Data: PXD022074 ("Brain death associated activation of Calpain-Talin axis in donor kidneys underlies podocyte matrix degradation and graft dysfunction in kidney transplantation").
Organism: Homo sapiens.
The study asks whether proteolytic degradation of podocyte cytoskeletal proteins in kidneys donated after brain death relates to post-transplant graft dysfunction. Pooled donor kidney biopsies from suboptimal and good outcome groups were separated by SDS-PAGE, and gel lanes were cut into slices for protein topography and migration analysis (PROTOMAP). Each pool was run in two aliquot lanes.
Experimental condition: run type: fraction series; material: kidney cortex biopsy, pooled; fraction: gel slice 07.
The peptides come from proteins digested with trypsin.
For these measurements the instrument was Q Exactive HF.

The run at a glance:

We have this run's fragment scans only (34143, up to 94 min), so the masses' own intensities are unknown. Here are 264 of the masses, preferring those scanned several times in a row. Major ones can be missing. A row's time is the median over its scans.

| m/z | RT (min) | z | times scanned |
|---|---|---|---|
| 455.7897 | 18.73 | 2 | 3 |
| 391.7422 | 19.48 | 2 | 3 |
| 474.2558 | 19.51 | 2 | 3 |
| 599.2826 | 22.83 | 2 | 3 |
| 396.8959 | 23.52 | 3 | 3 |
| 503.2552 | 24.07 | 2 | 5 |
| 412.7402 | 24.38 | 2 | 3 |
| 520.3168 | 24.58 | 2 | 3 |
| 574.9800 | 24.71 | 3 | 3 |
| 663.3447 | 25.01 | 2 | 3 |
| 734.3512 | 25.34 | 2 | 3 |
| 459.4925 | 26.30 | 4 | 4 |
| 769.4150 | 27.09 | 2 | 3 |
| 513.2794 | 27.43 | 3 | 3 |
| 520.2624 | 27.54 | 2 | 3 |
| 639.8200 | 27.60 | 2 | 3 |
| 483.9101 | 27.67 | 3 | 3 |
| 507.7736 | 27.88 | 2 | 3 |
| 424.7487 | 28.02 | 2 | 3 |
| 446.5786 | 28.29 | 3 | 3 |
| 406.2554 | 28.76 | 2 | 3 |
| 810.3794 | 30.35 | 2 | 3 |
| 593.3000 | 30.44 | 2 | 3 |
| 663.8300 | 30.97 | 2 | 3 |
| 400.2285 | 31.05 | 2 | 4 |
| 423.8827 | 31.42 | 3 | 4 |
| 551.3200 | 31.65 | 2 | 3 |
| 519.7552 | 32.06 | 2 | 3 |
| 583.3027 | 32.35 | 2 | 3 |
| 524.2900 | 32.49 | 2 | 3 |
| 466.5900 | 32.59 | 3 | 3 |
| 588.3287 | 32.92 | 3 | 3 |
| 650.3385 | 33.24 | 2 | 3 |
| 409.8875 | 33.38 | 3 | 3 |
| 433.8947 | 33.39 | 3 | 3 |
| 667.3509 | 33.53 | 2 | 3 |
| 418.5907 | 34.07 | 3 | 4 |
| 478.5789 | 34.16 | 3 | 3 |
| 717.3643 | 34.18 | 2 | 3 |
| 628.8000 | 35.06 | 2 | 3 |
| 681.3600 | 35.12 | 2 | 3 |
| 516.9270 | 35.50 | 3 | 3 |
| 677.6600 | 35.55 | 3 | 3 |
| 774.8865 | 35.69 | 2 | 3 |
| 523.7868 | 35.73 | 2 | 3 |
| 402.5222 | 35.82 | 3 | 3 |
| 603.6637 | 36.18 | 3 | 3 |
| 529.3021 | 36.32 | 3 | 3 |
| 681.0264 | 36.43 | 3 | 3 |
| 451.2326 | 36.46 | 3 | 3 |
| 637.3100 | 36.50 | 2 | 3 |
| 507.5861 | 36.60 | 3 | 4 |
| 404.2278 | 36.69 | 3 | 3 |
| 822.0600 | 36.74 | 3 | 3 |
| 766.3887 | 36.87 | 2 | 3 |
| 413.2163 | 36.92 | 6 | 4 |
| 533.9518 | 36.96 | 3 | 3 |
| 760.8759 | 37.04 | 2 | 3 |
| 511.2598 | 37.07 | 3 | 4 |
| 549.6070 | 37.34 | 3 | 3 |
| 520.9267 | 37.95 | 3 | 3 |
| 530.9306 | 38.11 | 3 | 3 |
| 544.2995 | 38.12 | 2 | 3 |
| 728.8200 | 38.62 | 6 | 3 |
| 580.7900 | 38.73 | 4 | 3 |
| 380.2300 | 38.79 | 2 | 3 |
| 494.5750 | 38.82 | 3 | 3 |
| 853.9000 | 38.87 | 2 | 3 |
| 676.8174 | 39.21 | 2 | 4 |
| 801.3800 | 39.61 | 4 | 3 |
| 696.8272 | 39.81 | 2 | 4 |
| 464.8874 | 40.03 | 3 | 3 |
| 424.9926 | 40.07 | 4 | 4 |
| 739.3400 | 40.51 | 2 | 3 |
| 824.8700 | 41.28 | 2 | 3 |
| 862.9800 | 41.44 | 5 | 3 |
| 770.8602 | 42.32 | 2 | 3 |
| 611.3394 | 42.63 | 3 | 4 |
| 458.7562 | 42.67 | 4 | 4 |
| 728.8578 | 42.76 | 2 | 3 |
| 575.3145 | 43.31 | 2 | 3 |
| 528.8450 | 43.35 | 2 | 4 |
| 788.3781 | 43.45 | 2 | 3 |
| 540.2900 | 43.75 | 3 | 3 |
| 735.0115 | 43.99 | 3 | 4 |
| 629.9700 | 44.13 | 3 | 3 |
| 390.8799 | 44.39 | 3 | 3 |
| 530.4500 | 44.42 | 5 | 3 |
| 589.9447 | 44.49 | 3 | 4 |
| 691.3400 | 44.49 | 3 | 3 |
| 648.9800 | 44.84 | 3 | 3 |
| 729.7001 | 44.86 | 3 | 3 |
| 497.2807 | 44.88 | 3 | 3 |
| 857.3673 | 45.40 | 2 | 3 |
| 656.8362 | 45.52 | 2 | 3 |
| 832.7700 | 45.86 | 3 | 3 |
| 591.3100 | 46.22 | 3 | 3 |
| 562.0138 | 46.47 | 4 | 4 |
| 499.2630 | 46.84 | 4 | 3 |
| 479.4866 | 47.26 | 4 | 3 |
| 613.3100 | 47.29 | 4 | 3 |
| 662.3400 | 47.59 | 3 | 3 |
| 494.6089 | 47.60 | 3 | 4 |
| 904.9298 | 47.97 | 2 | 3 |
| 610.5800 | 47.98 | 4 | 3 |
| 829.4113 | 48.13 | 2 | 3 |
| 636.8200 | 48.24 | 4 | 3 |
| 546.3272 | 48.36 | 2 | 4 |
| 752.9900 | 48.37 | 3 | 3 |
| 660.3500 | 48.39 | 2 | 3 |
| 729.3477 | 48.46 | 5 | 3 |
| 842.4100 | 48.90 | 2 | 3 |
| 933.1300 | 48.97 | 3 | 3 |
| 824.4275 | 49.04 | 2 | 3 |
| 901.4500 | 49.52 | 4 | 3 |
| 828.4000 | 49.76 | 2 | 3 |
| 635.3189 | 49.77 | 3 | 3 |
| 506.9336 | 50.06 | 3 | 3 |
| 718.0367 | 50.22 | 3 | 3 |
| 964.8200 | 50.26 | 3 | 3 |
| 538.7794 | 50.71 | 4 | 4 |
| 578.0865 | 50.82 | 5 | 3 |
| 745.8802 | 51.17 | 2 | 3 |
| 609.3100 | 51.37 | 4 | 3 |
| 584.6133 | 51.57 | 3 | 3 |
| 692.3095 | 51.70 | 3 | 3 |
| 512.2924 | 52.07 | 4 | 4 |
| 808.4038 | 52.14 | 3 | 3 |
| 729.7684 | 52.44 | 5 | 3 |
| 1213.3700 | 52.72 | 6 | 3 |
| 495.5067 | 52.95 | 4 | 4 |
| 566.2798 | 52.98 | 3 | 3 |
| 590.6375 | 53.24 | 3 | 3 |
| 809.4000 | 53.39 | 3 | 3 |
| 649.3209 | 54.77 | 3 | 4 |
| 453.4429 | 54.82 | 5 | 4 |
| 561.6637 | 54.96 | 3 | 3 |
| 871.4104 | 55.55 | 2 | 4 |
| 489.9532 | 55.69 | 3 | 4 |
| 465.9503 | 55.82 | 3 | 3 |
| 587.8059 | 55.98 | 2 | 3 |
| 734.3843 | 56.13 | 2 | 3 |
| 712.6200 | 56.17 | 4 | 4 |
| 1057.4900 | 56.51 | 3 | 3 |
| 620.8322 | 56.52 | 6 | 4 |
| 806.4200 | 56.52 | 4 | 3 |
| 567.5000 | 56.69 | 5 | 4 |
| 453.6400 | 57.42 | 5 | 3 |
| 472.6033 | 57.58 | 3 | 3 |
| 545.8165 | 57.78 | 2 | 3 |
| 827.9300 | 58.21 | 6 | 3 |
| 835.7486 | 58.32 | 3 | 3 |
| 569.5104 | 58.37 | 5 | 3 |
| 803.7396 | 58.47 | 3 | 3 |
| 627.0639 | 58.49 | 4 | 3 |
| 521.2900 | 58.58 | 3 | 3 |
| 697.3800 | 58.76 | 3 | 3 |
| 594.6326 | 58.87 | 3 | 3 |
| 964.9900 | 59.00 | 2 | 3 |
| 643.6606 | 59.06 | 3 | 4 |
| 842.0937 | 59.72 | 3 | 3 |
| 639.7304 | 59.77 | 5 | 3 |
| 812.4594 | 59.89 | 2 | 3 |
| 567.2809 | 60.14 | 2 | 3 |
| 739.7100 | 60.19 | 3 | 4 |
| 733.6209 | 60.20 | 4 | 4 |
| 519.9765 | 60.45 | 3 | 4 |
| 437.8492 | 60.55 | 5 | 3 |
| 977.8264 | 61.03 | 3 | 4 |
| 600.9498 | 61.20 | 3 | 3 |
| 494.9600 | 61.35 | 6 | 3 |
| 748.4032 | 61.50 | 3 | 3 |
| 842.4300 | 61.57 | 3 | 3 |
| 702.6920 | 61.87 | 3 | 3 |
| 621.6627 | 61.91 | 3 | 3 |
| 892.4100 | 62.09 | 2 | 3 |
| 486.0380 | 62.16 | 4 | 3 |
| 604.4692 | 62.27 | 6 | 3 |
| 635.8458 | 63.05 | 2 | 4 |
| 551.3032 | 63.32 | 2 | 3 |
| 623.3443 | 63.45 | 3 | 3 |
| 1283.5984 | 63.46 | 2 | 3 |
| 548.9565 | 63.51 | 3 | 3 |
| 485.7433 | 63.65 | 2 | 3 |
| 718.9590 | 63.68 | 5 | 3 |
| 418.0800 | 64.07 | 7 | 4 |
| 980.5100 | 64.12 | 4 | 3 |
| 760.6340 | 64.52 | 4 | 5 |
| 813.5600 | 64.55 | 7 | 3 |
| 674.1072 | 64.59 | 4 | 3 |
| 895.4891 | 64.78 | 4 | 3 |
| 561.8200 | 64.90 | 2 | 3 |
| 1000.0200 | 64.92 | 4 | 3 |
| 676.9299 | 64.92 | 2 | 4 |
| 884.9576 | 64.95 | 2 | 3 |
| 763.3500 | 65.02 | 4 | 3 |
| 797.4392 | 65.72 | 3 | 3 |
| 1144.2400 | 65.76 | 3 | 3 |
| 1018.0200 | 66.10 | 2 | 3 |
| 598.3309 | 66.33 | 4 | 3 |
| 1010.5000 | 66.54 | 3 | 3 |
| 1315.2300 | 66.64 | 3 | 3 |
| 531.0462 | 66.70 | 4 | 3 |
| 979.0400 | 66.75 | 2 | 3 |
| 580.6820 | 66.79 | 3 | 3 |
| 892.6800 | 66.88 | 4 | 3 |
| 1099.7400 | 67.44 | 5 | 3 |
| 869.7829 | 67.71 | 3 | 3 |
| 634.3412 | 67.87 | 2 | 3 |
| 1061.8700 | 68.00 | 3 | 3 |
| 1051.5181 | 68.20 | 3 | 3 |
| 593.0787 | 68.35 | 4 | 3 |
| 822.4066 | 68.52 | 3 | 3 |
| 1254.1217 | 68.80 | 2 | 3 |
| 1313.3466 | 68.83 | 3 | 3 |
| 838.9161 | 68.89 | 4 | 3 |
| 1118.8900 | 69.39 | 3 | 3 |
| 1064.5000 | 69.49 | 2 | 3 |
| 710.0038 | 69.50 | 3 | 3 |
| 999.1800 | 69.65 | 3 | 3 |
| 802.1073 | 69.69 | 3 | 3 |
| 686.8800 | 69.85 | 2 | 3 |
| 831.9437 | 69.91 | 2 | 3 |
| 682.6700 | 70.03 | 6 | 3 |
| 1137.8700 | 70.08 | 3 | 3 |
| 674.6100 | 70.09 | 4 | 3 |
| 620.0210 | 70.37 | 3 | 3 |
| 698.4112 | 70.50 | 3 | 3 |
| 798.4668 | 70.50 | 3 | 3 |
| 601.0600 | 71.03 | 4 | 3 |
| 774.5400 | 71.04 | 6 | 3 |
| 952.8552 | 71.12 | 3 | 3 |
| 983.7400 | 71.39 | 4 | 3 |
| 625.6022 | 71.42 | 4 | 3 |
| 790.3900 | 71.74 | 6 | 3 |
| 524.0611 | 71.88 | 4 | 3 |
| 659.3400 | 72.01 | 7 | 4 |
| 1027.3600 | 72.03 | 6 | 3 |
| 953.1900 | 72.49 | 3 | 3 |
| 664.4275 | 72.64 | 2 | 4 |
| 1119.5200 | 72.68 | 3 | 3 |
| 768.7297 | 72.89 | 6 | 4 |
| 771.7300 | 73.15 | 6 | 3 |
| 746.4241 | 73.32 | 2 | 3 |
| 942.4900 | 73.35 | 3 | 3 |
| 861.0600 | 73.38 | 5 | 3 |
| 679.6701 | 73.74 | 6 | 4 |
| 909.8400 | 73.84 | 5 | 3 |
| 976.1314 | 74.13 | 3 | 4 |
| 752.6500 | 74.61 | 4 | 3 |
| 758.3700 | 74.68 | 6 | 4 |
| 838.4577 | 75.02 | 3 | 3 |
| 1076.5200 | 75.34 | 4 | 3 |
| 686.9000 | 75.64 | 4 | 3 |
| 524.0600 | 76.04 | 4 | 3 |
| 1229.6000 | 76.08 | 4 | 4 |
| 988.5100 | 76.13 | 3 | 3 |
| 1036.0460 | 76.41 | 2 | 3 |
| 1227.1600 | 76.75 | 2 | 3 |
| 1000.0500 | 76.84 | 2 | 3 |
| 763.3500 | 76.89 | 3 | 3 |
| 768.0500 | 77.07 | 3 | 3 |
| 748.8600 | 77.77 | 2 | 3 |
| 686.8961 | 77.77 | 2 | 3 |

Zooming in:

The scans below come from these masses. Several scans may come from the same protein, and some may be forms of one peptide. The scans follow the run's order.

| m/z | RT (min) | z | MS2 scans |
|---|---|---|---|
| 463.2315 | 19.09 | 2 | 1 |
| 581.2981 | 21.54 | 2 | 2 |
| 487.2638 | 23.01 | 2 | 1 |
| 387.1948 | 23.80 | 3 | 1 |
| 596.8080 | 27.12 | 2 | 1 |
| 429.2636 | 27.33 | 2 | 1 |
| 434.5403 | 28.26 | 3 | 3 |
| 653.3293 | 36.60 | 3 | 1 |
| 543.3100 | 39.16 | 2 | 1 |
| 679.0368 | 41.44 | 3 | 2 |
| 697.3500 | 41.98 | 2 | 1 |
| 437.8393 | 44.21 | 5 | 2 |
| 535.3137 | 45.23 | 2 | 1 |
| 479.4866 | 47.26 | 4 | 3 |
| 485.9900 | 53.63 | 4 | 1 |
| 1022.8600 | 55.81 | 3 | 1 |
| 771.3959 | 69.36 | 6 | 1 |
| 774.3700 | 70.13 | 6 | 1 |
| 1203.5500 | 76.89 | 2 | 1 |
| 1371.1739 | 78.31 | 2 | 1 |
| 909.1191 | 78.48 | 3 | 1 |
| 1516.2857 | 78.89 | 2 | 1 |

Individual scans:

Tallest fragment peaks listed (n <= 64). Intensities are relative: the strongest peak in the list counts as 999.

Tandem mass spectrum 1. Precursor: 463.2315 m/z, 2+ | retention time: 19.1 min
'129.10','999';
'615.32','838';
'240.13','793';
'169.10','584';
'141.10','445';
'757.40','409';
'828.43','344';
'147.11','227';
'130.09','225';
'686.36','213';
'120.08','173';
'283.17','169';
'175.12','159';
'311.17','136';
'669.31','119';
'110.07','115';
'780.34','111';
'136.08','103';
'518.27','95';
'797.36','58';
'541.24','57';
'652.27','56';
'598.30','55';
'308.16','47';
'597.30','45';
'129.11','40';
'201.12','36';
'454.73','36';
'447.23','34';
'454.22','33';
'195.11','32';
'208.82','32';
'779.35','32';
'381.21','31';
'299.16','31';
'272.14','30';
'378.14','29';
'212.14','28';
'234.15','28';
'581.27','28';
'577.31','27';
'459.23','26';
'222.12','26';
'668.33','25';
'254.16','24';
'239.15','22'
Leading candidate: KQQC[Carbamidomethyl]SFK, secure
Labelled peaks:
y(1) 147.11
y(3) 381.21
y(4) 541.24
y(5) 669.31
y(6) 797.36
b(6) 779.35
y(1)-H2O 129.10
y(1)-NH3 130.09
y(5)-NH3 652.27
y(6)-NH3 780.34
b(2)-H2O 239.15
b(2)-NH3 240.13
parent-H2O²⁺ 454.22
parent-NH3²⁺ 454.73
imm(F) 120.08

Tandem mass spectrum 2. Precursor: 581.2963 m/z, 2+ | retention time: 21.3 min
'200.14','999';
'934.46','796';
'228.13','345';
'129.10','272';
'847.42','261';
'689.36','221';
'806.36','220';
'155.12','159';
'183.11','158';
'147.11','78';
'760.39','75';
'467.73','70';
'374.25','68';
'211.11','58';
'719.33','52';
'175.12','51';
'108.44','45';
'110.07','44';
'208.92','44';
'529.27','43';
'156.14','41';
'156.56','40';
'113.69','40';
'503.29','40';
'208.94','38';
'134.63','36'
Leading candidate: NLSSAGEEARK, secure
Labelled peaks:
y(1) 147.11
y(3) 374.25
y(4) 503.29
y(6) 689.36
y(7) 760.39
y(8) 847.42
y(9) 934.46
y(9)²⁺ 467.73
b(2) 228.13
y(1)-H2O 129.10
b(2)-NH3 211.11
a(2) 200.14

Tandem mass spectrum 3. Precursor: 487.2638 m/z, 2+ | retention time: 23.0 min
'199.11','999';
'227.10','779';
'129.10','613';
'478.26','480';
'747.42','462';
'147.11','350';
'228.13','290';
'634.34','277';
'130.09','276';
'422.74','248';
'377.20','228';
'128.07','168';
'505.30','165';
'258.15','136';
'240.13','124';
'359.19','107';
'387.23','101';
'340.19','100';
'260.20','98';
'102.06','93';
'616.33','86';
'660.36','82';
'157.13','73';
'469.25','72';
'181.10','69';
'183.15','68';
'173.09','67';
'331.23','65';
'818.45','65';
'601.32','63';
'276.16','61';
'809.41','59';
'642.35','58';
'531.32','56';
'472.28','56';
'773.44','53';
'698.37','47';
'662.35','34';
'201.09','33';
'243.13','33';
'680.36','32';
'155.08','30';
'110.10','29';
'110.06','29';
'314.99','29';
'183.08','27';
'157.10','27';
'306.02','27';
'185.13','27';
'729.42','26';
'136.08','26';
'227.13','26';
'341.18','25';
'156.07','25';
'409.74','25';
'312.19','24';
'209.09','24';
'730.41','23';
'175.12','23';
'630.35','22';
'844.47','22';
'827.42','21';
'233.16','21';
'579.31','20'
Leading candidate: [Delta:H(2)C(2)]-EALEKTEK, probable
Labelled peaks:
y(1) 147.11
y(2) 276.16
y(3) 377.20
y(4) 505.30
y(5) 634.34
y(6) 747.42
y(7)²⁺ 409.74
b(1) 156.07
b(2) 227.10
b(3) 340.19
b(6) 698.37
b(7) 827.42
y(1)-H2O 129.10
y(1)-NH3 130.09
y(2)-H2O 258.15
y(3)-H2O 359.19
y(5)-H2O 616.33
y(6)-H2O 729.42
b(2)-H2O 209.09
b(5)-H2O 579.31
b(6)-H2O 680.36
b(6)-NH3²⁺ 341.18
b(7)-H2O 809.41
a(1) 128.07
a(2) 199.11
a(3) 312.19
parent-H2O²⁺ 478.26
int(AL-CO) 157.13
int(AL) 185.13
int(LE) 243.13
int(LEKT) 472.28
imm(E) 102.06

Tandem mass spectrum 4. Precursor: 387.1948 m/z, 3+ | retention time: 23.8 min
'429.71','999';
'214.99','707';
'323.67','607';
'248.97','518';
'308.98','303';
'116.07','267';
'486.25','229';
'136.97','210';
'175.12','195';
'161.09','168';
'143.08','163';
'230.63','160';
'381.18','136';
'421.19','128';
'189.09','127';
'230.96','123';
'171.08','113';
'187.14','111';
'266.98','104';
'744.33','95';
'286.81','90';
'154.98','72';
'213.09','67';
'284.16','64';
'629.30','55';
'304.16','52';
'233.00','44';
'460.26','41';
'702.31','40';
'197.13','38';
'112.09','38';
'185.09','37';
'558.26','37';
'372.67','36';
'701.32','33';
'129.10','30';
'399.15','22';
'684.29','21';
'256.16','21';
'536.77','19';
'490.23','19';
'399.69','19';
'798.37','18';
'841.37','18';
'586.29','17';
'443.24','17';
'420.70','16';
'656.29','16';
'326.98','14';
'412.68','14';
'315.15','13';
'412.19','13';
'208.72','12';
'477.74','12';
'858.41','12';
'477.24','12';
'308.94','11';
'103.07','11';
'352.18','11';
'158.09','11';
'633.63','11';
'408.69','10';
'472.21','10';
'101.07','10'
Leading candidate: STLPDADRER, secure
Labelled peaks:
y(1) 175.12
y(2) 304.16
y(3) 460.26
y(3)²⁺ 230.63
y(5)²⁺ 323.67
y(6)²⁺ 381.18
y(7) 858.41
y(7)²⁺ 429.71
y(7)³⁺ 286.81
y(8)²⁺ 486.25
y(9)²⁺ 536.77
b(2) 189.09
y(1)-NH3 158.09
y(3)-NH3 443.24
y(4)-NH3 558.26
y(5)-NH3 629.30
y(5)-NH3²⁺ 315.15
y(6)-NH3 744.33
y(6)-NH3²⁺ 372.67
y(7)-H2O²⁺ 420.70
y(7)-NH3²⁺ 421.19
y(8)-H2O²⁺ 477.24
y(8)-NH3²⁺ 477.74
b(2)-H2O 171.08
b(3)-H2O 284.16
a(2) 161.09
int(PD-CO) 185.09
int(PD) 213.09
int(PDAD) 399.15
int(ADRE) 472.21
int(PDADRE) 684.29
imm(R-NH3) 112.09

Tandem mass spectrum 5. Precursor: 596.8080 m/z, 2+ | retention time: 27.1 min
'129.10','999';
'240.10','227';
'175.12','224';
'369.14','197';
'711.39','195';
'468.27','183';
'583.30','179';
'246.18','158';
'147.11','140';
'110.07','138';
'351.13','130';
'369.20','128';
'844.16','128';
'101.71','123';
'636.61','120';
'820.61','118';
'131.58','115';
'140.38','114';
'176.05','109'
Leading candidate: [Gln->pyro-Glu]-QQELKDVGHR, secure
Labelled peaks:
y(1) 175.12
y(3) 369.20
y(4) 468.27
y(5) 583.30
y(6) 711.39
b(2) 240.10
b(3) 369.14
b(3)-H2O 351.13
imm(H) 110.07

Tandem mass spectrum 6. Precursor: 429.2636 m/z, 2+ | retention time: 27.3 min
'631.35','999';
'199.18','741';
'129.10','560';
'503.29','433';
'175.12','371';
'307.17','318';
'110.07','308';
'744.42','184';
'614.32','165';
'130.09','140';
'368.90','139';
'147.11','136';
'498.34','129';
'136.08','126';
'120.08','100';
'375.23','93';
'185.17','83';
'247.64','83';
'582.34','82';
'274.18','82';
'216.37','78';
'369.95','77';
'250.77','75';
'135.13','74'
Leading candidate: LLQKNNK, probable
Labelled peaks:
y(1) 147.11
y(4) 503.29
y(5) 631.35
y(6) 744.42
y(1)-H2O 129.10
y(1)-NH3 130.09
y(5)-NH3 614.32
a(2) 199.18

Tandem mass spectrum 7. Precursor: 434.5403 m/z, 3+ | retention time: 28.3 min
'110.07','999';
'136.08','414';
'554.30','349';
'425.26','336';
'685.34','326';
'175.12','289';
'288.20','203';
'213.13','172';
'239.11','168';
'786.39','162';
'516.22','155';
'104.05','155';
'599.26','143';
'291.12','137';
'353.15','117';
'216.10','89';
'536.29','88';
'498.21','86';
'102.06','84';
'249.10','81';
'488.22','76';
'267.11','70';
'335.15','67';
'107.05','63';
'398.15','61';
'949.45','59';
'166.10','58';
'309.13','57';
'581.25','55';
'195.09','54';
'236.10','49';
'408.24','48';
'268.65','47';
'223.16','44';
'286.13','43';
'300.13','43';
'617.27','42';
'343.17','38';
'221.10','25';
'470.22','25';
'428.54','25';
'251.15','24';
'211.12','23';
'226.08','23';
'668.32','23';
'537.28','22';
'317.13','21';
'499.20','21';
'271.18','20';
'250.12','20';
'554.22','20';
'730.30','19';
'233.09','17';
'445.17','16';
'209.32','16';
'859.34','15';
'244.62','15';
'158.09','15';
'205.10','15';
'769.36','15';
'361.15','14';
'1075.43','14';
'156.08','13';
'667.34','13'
Leading candidate: HTNYTMEHIR, secure
Labelled peaks:
y(1) 175.12
y(2) 288.20
y(3) 425.26
y(3)²⁺ 213.13
y(4) 554.30
y(5) 685.34
y(5)²⁺ 343.17
y(6) 786.39
y(7) 949.45
b(2) 239.11
b(3) 353.15
b(4) 516.22
b(5) 617.27
b(5)²⁺ 309.13
y(1)-NH3 158.09
y(2)-NH3 271.18
y(3)-NH3 408.24
y(4)-H2O 536.29
y(4)-NH3 537.28
y(4)-H2O²⁺ 268.65
y(5)-H2O 667.34
y(5)-NH3 668.32
y(6)-NH3 769.36
b(2)-H2O 221.10
b(3)-H2O 335.15
b(4)-H2O 498.21
b(5)-H2O 599.26
b(5)-H2O²⁺ 300.13
b(6)-H2O 730.30
b(7)-H2O 859.34
a(2) 211.12
a(4) 488.22
parent-H2O³⁺ 428.54
int(TM-CO) 205.10
int(TN) 216.10
int(HI-CO) 223.16
int(TM) 233.09
int(EH-H2O) 249.10
int(HI) 251.15
int(EH) 267.11
int(MEH) 398.15
imm(E) 102.06
imm(M) 104.05
imm(H) 110.07
imm(Y) 136.08

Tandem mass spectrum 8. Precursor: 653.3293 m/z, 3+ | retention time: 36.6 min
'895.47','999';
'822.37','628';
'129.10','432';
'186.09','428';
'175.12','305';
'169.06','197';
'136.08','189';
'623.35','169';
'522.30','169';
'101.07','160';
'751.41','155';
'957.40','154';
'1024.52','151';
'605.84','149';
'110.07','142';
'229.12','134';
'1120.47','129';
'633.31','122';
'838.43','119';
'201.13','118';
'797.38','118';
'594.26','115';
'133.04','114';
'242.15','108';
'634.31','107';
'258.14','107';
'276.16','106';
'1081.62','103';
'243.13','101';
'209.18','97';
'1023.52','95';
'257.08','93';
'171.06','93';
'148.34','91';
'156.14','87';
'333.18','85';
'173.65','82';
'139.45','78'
Leading candidate: SPNHGTVELQGSQTALYR, secure
Labelled peaks:
y(1) 175.12
y(4) 522.30
y(5) 623.35
y(6) 751.41
y(7) 838.43
y(8) 895.47
y(9) 1023.52
b(6) 594.26
b(8) 822.37
int(QG) 186.09
int(TV) 201.13
int(VE) 229.12
int(LQ) 242.15
int(EL) 243.13
int(GTV) 258.14
imm(Q) 101.07
imm(H) 110.07
imm(Y) 136.08

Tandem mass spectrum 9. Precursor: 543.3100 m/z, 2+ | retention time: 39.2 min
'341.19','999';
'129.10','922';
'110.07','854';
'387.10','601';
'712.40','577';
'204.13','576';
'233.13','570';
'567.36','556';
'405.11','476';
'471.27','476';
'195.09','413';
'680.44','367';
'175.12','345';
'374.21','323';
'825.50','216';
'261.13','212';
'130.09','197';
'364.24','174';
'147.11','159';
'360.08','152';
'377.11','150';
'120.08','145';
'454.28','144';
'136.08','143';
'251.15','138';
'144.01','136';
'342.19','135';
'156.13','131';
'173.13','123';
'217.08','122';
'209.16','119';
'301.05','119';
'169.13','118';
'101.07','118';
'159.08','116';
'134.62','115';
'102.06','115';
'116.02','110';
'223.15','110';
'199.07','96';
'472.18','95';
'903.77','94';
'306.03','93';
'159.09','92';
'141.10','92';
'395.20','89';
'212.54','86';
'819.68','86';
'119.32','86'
Leading candidate: M[Oxidation]LLLQPQAR, secure
Labelled peaks:
y(1) 175.12
y(4) 471.27
y(7) 825.50
b(2) 261.13
b(3) 374.21
b(6) 712.40
a(2) 233.13
imm(Q) 101.07

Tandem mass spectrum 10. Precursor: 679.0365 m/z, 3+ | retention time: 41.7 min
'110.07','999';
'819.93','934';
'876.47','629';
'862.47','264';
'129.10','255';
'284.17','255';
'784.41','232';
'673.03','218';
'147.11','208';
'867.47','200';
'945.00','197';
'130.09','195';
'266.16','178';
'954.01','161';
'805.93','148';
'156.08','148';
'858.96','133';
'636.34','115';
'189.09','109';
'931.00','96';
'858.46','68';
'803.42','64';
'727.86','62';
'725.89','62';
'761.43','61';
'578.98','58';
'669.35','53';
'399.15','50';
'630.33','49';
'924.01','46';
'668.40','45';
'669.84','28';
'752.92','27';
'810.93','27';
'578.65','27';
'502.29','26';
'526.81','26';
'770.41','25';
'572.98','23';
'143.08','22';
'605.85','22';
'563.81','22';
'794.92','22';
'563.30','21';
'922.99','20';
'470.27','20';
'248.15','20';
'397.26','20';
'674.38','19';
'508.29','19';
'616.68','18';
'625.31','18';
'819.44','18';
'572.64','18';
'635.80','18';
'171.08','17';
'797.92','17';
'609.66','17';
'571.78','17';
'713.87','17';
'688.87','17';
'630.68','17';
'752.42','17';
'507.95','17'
Against scan 4, this peptide measures about 875.53 Da heavier. Shared peaks include that scan's b(2). Moved by the same mass, divided by the ion's charge: that scan's y(3)²⁺ to 668.40 (y(11)²⁺ here), y(5)²⁺ to 761.43 (y(13)²⁺ here), y(7)²⁺ to 867.47 (y(15)²⁺ here), y(7)³⁺ to 578.65 (y(15)³⁺ here), y(8)²⁺ to 924.01 (y(16)²⁺ here).
Leading candidate: STLPDADREREAILAIHK, secure
Labelled peaks:
y(1) 147.11
y(2) 284.17
y(3) 397.26
y(11)²⁺ 668.40
y(13)²⁺ 761.43
y(15)²⁺ 867.47
y(15)³⁺ 578.65
y(16)²⁺ 924.01
b(2) 189.09
b(11)²⁺ 635.80
b(13)²⁺ 727.86
b(14)²⁺ 784.41
b(15)²⁺ 819.93
b(16)²⁺ 876.47
b(17)²⁺ 945.00
y(1)-H2O 129.10
y(1)-NH3 130.09
y(2)-H2O 266.16
y(13)-H2O²⁺ 752.42
y(13)-NH3²⁺ 752.92
y(15)-H2O²⁺ 858.46
y(15)-NH3²⁺ 858.96
b(2)-H2O 171.08
b(15)-H2O²⁺ 810.93
parent-H2O³⁺ 673.03
int(PDAD) 399.15
int(REAI) 470.27
imm(H) 110.07

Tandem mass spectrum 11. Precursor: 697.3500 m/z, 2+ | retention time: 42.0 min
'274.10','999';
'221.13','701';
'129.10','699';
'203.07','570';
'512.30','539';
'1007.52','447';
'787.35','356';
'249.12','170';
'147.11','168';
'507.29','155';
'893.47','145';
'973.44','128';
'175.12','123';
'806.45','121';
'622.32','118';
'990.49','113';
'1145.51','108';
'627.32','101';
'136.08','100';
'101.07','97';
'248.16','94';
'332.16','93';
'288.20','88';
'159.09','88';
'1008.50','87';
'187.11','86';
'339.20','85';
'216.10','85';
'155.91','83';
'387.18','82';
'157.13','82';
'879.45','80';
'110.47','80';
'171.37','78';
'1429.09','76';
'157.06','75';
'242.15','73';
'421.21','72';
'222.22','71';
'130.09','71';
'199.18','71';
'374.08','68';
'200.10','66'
Leading candidate: SDALNSAIDKMTK, probable
Labelled peaks:
y(1) 147.11
y(2) 248.16
y(4) 507.29
y(5) 622.32
y(7) 806.45
y(8) 893.47
y(9) 1007.52
b(2) 203.07
b(3) 274.10
b(4) 387.18
y(1)-H2O 129.10
y(1)-NH3 130.09
y(9)-NH3 990.49

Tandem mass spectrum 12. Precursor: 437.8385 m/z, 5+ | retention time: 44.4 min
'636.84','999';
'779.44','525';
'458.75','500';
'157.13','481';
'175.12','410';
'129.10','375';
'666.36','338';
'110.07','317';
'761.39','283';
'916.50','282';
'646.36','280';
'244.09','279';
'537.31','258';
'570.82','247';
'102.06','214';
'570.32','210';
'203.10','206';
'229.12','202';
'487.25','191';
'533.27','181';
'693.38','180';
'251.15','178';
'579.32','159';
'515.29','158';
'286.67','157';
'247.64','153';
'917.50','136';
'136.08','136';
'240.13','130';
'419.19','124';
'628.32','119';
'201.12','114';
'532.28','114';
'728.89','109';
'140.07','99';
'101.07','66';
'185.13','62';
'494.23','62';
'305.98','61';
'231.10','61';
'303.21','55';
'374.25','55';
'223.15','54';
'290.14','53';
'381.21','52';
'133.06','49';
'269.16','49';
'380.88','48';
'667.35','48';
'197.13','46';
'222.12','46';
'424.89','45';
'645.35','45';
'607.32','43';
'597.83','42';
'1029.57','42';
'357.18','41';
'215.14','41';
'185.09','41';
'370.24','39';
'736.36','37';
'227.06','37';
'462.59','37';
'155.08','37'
Leading candidate: TEKQLEAIDQLHLEYAKR, secure
Labelled peaks:
y(1) 175.12
y(2) 303.21
y(3) 374.25
y(4) 537.31
y(4)²⁺ 269.16
y(5) 666.36
y(6) 779.44
y(7) 916.50
y(7)²⁺ 458.75
y(8) 1029.57
y(8)²⁺ 515.29
y(9)²⁺ 579.32
y(10)²⁺ 636.84
y(10)³⁺ 424.89
y(11)²⁺ 693.38
y(11)³⁺ 462.59
y(12)²⁺ 728.89
b(2) 231.10
b(4) 487.25
b(16)³⁺ 628.32
y(9)-H2O²⁺ 570.32
y(9)-NH3²⁺ 570.82
a(2) 203.10
int(AI-CO) 157.13
int(AI) 185.13
int(ID-CO) 201.12
int(LH-CO) 223.15
int(ID) 229.12
int(DQ) 244.09
int(LH) 251.15
int(KQL) 370.24
int(DQLH) 494.23
imm(Q) 101.07
imm(E) 102.06
imm(H) 110.07
imm(Y) 136.08

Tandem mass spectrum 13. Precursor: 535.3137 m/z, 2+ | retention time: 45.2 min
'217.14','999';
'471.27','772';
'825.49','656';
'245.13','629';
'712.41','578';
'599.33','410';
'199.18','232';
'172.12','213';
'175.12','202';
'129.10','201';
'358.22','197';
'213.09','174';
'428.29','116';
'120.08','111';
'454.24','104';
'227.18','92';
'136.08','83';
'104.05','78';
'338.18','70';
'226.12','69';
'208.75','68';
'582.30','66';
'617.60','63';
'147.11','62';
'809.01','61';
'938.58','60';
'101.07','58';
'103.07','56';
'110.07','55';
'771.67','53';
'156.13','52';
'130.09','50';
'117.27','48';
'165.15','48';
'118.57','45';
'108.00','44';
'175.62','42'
Against scan 9, this peptide measures about 15.99 Da lighter. The peaks in common include scan 9's y(1), y(4) and y(7). Shifted by that mass: scan 9's b(2) to 245.13, b(3) to 358.22.
Leading candidate: MLLLQPQAR, secure
Labelled peaks:
y(1) 175.12
y(4) 471.27
y(5) 599.33
y(6) 712.41
y(7) 825.49
y(8) 938.58
b(2) 245.13
b(3) 358.22
y(4)-NH3 454.24
y(5)-NH3 582.30
a(2) 217.14
int(LL-CO) 199.18
int(QP) 226.12
int(LL) 227.18
imm(Q) 101.07
imm(M) 104.05

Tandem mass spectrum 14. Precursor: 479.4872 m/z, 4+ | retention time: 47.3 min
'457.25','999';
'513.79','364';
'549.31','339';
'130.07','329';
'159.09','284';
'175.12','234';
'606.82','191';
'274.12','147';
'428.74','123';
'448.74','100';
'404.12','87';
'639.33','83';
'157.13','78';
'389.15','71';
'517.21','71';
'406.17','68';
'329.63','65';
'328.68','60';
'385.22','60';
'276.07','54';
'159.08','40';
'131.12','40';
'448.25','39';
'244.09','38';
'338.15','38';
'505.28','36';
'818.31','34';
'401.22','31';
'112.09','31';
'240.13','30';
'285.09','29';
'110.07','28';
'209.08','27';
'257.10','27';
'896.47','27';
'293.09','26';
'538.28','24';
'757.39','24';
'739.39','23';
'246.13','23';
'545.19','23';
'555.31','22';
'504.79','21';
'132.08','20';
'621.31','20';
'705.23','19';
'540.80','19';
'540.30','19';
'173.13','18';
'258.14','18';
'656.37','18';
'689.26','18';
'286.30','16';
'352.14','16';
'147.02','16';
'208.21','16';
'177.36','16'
Leading candidate: IC[Carbamidomethyl]DQWDALGSLTHSRR, secure
Labelled peaks:
y(1) 175.12
y(4) 555.31
y(5) 656.37
y(5)²⁺ 328.68
y(6)²⁺ 385.22
y(7)²⁺ 428.74
y(8)²⁺ 457.25
y(9)²⁺ 513.79
y(10)²⁺ 549.31
y(11)²⁺ 606.82
b(2) 274.12
b(3) 389.15
b(4) 517.21
b(6) 818.31
y(3)-NH3 401.22
y(4)-NH3 538.28
y(5)-NH3 639.33
y(8)-NH3 896.47
y(8)-H2O²⁺ 448.25
y(8)-NH3²⁺ 448.74
y(9)-H2O²⁺ 504.79
y(9)-NH3²⁺ 505.28
y(10)-H2O²⁺ 540.30
y(10)-NH3²⁺ 540.80
a(2) 246.13
int(LGS-H2O) 240.13
int(DQ) 244.09
int(LGS) 258.14
int(C[Carbamidomethyl]D) 276.07
int(C[Carbamidomethyl]DQ) 404.12
imm(H) 110.07
imm(R-NH3) 112.09
imm(W) 159.09

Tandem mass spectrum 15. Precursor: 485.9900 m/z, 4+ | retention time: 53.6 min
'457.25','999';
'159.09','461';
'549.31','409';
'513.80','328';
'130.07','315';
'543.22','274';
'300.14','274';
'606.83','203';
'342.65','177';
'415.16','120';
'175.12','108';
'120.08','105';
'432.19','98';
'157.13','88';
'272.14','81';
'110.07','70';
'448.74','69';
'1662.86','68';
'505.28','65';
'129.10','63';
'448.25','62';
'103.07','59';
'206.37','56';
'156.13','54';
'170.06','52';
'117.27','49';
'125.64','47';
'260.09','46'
Against scan 14, this peptide measures about 26.01 Da heavier. Recurring here: scan 14's y(1), y(8)²⁺, y(9)²⁺, y(10)²⁺ and y(11)²⁺. Moved by the same mass: scan 14's b(2) to 300.14, b(3) to 415.16, b(4) to 543.22.
Leading candidate: [Delta:H(2)C(2)]-IC[Carbamidomethyl]DQWDALGSLTHSRR, probable
Labelled peaks:
y(1) 175.12
y(8)²⁺ 457.25
y(9)²⁺ 513.80
y(10)²⁺ 549.31
y(11)²⁺ 606.83
b(2) 300.14
b(3) 415.16
b(4) 543.22
y(8)-H2O²⁺ 448.25
y(8)-NH3²⁺ 448.74
y(9)-NH3²⁺ 505.28
a(2) 272.14
imm(H) 110.07
imm(W) 159.09

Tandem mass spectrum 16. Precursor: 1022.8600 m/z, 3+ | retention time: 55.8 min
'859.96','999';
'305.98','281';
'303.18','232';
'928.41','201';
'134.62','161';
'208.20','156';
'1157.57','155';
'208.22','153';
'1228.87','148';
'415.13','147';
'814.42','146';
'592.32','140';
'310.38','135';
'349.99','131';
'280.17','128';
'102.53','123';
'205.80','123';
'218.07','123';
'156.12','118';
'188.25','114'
Leading candidate: no confident match

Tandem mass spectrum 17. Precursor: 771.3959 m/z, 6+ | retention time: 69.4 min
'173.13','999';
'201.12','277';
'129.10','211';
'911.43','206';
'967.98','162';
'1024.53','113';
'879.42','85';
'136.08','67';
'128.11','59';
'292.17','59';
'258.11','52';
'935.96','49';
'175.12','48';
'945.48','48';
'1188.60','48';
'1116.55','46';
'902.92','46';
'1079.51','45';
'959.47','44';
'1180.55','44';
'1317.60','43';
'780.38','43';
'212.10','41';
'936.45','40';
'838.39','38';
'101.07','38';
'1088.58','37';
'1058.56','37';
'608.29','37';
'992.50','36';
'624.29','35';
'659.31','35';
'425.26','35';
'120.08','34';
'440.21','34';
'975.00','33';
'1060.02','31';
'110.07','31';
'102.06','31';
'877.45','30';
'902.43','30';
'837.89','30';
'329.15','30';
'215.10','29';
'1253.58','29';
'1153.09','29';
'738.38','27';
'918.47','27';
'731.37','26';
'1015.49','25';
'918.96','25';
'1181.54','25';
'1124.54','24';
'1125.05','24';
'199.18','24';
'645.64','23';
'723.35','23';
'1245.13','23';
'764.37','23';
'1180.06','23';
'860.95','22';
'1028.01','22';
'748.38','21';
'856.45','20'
Leading candidate: SIVDYKPNLDLLEQQHQLIQEALIFDNKHTNYTM[Oxidation]EHIR, probable
Labelled peaks:
y(1) 175.12
y(3) 425.26
y(8) 1079.51
y(9) 1180.55
y(10) 1317.60
y(10)²⁺ 659.31
y(11)²⁺ 723.35
y(12)²⁺ 780.38
y(13)²⁺ 837.89
y(14)²⁺ 911.43
y(15)²⁺ 967.98
y(15)³⁺ 645.64
y(17)²⁺ 1060.02
y(18)²⁺ 1124.54
y(19)²⁺ 1188.60
y(20)²⁺ 1245.13
b(2) 201.12
y(14)-CH4SO²⁺ 879.42
y(14)-H2O²⁺ 902.43
y(14)-NH3²⁺ 902.92
y(15)-CH4SO²⁺ 935.96
y(16)-H2O²⁺ 1015.49
y(19)-NH3²⁺ 1180.06
a(2) 173.13
int(PN) 212.10
int(VD) 215.10
int(EQ) 258.11
int(YK) 292.17
int(QEA) 329.15
int(PNLD) 440.21
imm(Q) 101.07
imm(E) 102.06
imm(H) 110.07
imm(F) 120.08
imm(Y) 136.08
y(13)²⁺+i 838.39

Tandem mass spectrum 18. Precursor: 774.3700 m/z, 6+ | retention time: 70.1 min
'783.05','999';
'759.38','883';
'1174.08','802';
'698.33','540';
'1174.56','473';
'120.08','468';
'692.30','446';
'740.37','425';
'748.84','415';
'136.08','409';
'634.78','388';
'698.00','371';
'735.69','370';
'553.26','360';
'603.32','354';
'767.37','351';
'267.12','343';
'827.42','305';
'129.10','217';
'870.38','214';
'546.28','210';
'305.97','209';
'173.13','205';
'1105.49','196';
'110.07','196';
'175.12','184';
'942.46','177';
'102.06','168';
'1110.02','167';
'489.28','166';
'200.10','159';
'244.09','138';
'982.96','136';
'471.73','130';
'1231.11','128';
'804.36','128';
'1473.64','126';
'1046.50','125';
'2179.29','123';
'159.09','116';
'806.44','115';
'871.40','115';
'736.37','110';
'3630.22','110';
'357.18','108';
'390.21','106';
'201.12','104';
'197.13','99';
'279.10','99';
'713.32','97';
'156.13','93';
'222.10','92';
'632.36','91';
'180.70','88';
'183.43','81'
Leading candidate: KHEAFESDLAAHQ[Deamidated]DRVEQIAAIAQELNELDYYDSHNVNTR, uncertain
Labelled peaks:
y(1) 175.12
y(3) 390.21
y(4) 489.28
y(5) 603.32
y(7) 827.42
y(8)²⁺ 471.73
y(9) 1105.49
y(9)²⁺ 553.26
y(10)²⁺ 634.78
y(11)²⁺ 692.30
y(12)²⁺ 748.84
y(14)²⁺ 870.38
b(17)²⁺ 982.96
b(18)³⁺ 698.33
b(21)²⁺ 1174.56
b(22)²⁺ 1231.11
y(13)-H2O²⁺ 804.36
int(AQ) 200.10
int(NE) 244.09
int(DY) 279.10
int(VEQ) 357.18
imm(E) 102.06
imm(H) 110.07
imm(F) 120.08
imm(Y) 136.08

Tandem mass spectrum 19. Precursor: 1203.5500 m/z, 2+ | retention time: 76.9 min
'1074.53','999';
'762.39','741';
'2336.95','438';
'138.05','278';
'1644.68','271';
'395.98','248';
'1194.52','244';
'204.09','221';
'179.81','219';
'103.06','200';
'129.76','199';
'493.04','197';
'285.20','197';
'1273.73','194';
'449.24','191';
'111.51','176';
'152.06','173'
Leading candidate: none found

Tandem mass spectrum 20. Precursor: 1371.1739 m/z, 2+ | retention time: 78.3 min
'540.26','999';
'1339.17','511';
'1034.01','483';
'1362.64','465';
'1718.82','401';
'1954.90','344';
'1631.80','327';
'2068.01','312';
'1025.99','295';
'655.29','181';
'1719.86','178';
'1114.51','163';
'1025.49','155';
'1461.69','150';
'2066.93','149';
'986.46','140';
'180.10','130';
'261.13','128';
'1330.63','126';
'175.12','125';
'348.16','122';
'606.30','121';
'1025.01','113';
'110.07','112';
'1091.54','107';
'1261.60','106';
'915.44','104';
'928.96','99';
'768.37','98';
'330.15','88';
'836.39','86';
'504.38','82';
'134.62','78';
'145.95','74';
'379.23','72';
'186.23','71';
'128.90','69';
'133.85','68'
Leading candidate: IM[Oxidation]SLVDPNHSGLVTFQAFIDFMSR, secure
Labelled peaks:
y(1) 175.12
y(4) 540.26
y(5) 655.29
y(6) 768.37
y(7) 915.44
y(8) 986.46
y(10) 1261.60
y(11) 1362.64
y(12) 1461.69
y(14) 1631.80
y(18)²⁺ 1034.01
y(19)²⁺ 1091.54
b(2) 261.13
b(3) 348.16
y(18)-H2O²⁺ 1025.01
y(18)-NH3²⁺ 1025.49
b(3)-H2O 330.15
parent-CH4SO²⁺ 1339.17
imm(H) 110.07
y(18)-NH3²⁺+i 1025.99

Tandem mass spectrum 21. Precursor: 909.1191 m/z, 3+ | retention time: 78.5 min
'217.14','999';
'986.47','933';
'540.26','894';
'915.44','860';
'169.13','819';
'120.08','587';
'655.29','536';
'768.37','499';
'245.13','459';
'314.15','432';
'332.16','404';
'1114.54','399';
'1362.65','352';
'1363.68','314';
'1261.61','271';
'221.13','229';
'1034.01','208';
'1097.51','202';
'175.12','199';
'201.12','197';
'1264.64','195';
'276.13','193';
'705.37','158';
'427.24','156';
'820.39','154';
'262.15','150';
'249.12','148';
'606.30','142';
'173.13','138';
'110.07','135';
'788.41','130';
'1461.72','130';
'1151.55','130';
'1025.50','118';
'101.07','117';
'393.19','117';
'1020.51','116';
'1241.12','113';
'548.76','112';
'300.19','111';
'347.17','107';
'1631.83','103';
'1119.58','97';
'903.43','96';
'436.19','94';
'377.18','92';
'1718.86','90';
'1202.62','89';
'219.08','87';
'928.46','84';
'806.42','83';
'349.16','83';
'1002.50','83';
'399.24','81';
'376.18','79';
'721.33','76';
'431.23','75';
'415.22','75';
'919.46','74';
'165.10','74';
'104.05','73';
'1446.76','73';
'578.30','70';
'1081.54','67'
Against scan 20, the neutral mass is about 16.00 Da lighter. The peaks in common include that scan's y(6), y(7), y(8), y(10), y(11), y(12), y(14) and y(18)²⁺. Shifted by that mass: that scan's b(2) to 245.13, b(3) to 332.16.
Leading candidate: IMSLVDPNHSGLVTFQAFIDFMSR, secure
Labelled peaks:
y(1) 175.12
y(2) 262.15
y(3) 393.19
y(4) 540.26
y(5) 655.29
y(6) 768.37
y(7) 915.44
y(8) 986.47
y(9) 1114.54
y(10) 1261.61
y(11) 1362.65
y(12) 1461.72
y(14) 1631.83
y(15) 1718.86
y(16)²⁺ 928.46
y(18)²⁺ 1034.01
y(22)²⁺ 1241.12
b(2) 245.13
b(3) 332.16
b(11) 1151.55
b(12) 1264.64
b(15)²⁺ 806.42
y(9)-NH3 1097.51
y(9)-H2O²⁺ 548.76
y(16)-H2O²⁺ 919.46
y(18)-NH3²⁺ 1025.50
b(3)-H2O 314.15
b(4)-H2O 427.24
a(2) 217.14
int(SL-CO) 173.13
int(SL) 201.12
int(MS) 219.08
int(TF-CO) 221.13
int(TF) 249.12
int(FQ) 276.13
int(SLV) 300.19
int(FQA) 347.17
int(PNH) 349.16
int(FID) 376.18
int(TFQ) 377.18
int(SLVD) 415.22
int(MSLV) 431.23
int(PNHS) 436.19
int(PNHSGL) 606.30
imm(Q) 101.07
imm(M) 104.05
imm(H) 110.07
imm(F) 120.08

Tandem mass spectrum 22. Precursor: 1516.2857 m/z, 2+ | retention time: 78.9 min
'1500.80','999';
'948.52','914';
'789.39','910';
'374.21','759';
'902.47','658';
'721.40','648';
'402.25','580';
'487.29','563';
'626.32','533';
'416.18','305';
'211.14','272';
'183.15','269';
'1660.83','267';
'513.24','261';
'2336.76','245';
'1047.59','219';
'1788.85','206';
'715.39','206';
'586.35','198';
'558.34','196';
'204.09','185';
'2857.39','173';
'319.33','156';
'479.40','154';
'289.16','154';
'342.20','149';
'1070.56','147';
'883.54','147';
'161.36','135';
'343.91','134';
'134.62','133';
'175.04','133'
Leading candidate: [Acetyl]-LMEPIYLVEIQC[Carbamidomethyl]PEQVVGGIYGVLNR, probable
Labelled peaks:
y(2) 289.16
y(3) 402.25
y(5) 558.34
y(6) 721.40
y(9) 948.52
y(10) 1047.59
y(14) 1500.80
y(15) 1660.83
b(3) 416.18
b(4) 513.24
b(5) 626.32
b(6) 789.39
b(7) 902.47
b(25) 2857.39
int(PI-CO) 183.15
int(PI) 211.14
int(LVE) 342.20
int(PIY) 374.21
int(PIYL) 487.29
int(PIYLVE) 715.39

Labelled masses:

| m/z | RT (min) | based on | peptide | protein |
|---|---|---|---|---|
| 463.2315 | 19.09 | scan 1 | KQQC[Carbamidomethyl]SFK | SEMA4B |
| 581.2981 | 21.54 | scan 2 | NLSSAGEEARK | PKP4 |
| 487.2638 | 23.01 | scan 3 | [Delta:H(2)C(2)]-EALEKTEK | ACTN4 |
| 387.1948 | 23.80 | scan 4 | STLPDADRER | ACTN4 |
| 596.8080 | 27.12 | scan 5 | [Gln->pyro-Glu]-QQELKDVGHR | CTNNA1 |
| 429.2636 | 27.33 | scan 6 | LLQKNNK | - |
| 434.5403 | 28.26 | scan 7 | HTNYTMEHIR | ACTN4 (or a close relative) |
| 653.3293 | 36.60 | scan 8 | SPNHGTVELQGSQTALYR | PKP4 |
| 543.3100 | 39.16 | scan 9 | M[Oxidation]LLLQPQAR | SEMA4B |
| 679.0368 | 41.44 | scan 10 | STLPDADREREAILAIHK | ACTN4 |
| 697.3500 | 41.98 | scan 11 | SDALNSAIDKMTK | CTNNA1 |
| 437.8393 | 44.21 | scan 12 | TEKQLEAIDQLHLEYAKR | ACTN4 |
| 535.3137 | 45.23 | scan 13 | MLLLQPQAR | SEMA4B |
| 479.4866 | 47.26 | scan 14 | IC[Carbamidomethyl]DQWDALGSLTHSRR | ACTN4 |
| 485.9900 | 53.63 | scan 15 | [Delta:H(2)C(2)]-IC[Carbamidomethyl]DQWDALGSLTHSRR | ACTN4 |
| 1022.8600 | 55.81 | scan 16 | no label | - |
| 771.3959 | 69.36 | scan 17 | SIVDYKPNLDLLEQQHQLIQEALIFDNKHTNYTM[Oxidation]EHIR | ACTN4 |
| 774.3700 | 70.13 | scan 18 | KHEAFESDLAAHQ[Deamidated]DRVEQIAAIAQELNELDYYDSHNVNTR (uncertain) | ACTN4, if the peptide is right |
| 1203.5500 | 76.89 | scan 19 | no label | - |
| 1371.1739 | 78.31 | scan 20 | IM[Oxidation]SLVDPNHSGLVTFQAFIDFMSR | ACTN4 |
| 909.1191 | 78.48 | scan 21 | IMSLVDPNHSGLVTFQAFIDFMSR | ACTN4 |
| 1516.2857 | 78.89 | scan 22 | [Acetyl]-LMEPIYLVEIQC[Carbamidomethyl]PEQVVGGIYGVLNR | EEF2 |

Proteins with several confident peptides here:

- Scans 1, 9 and 13: 2 peptides of Semaphorin-4B (SEMA4B, Q9NPR2). These scans cover residues 117-123 and 437-445 of its 837 residues.
- Scans 2 and 8: 2 peptides of Plakophilin-4 (PKP4, Q99569). These scans cover residues 427-444 and 699-709 of its 1192 residues.
- Scans 3, 4, 7, 10, 12, 14, 15, 17, 20 and 21: 8 peptides of Alpha-actinin-4 (ACTN4, O43707). These scans cover residues 498-536, 575-592, 696-733 and 814-837 of its 911 residues. 1 of the peptides could also come from a close relative. Scan 18 may belong here too.
- Scans 5 and 11: 2 peptides of Catenin alpha-1 (CTNNA1, P35221). These scans cover residues 195-204 and 361-373 of its 906 residues.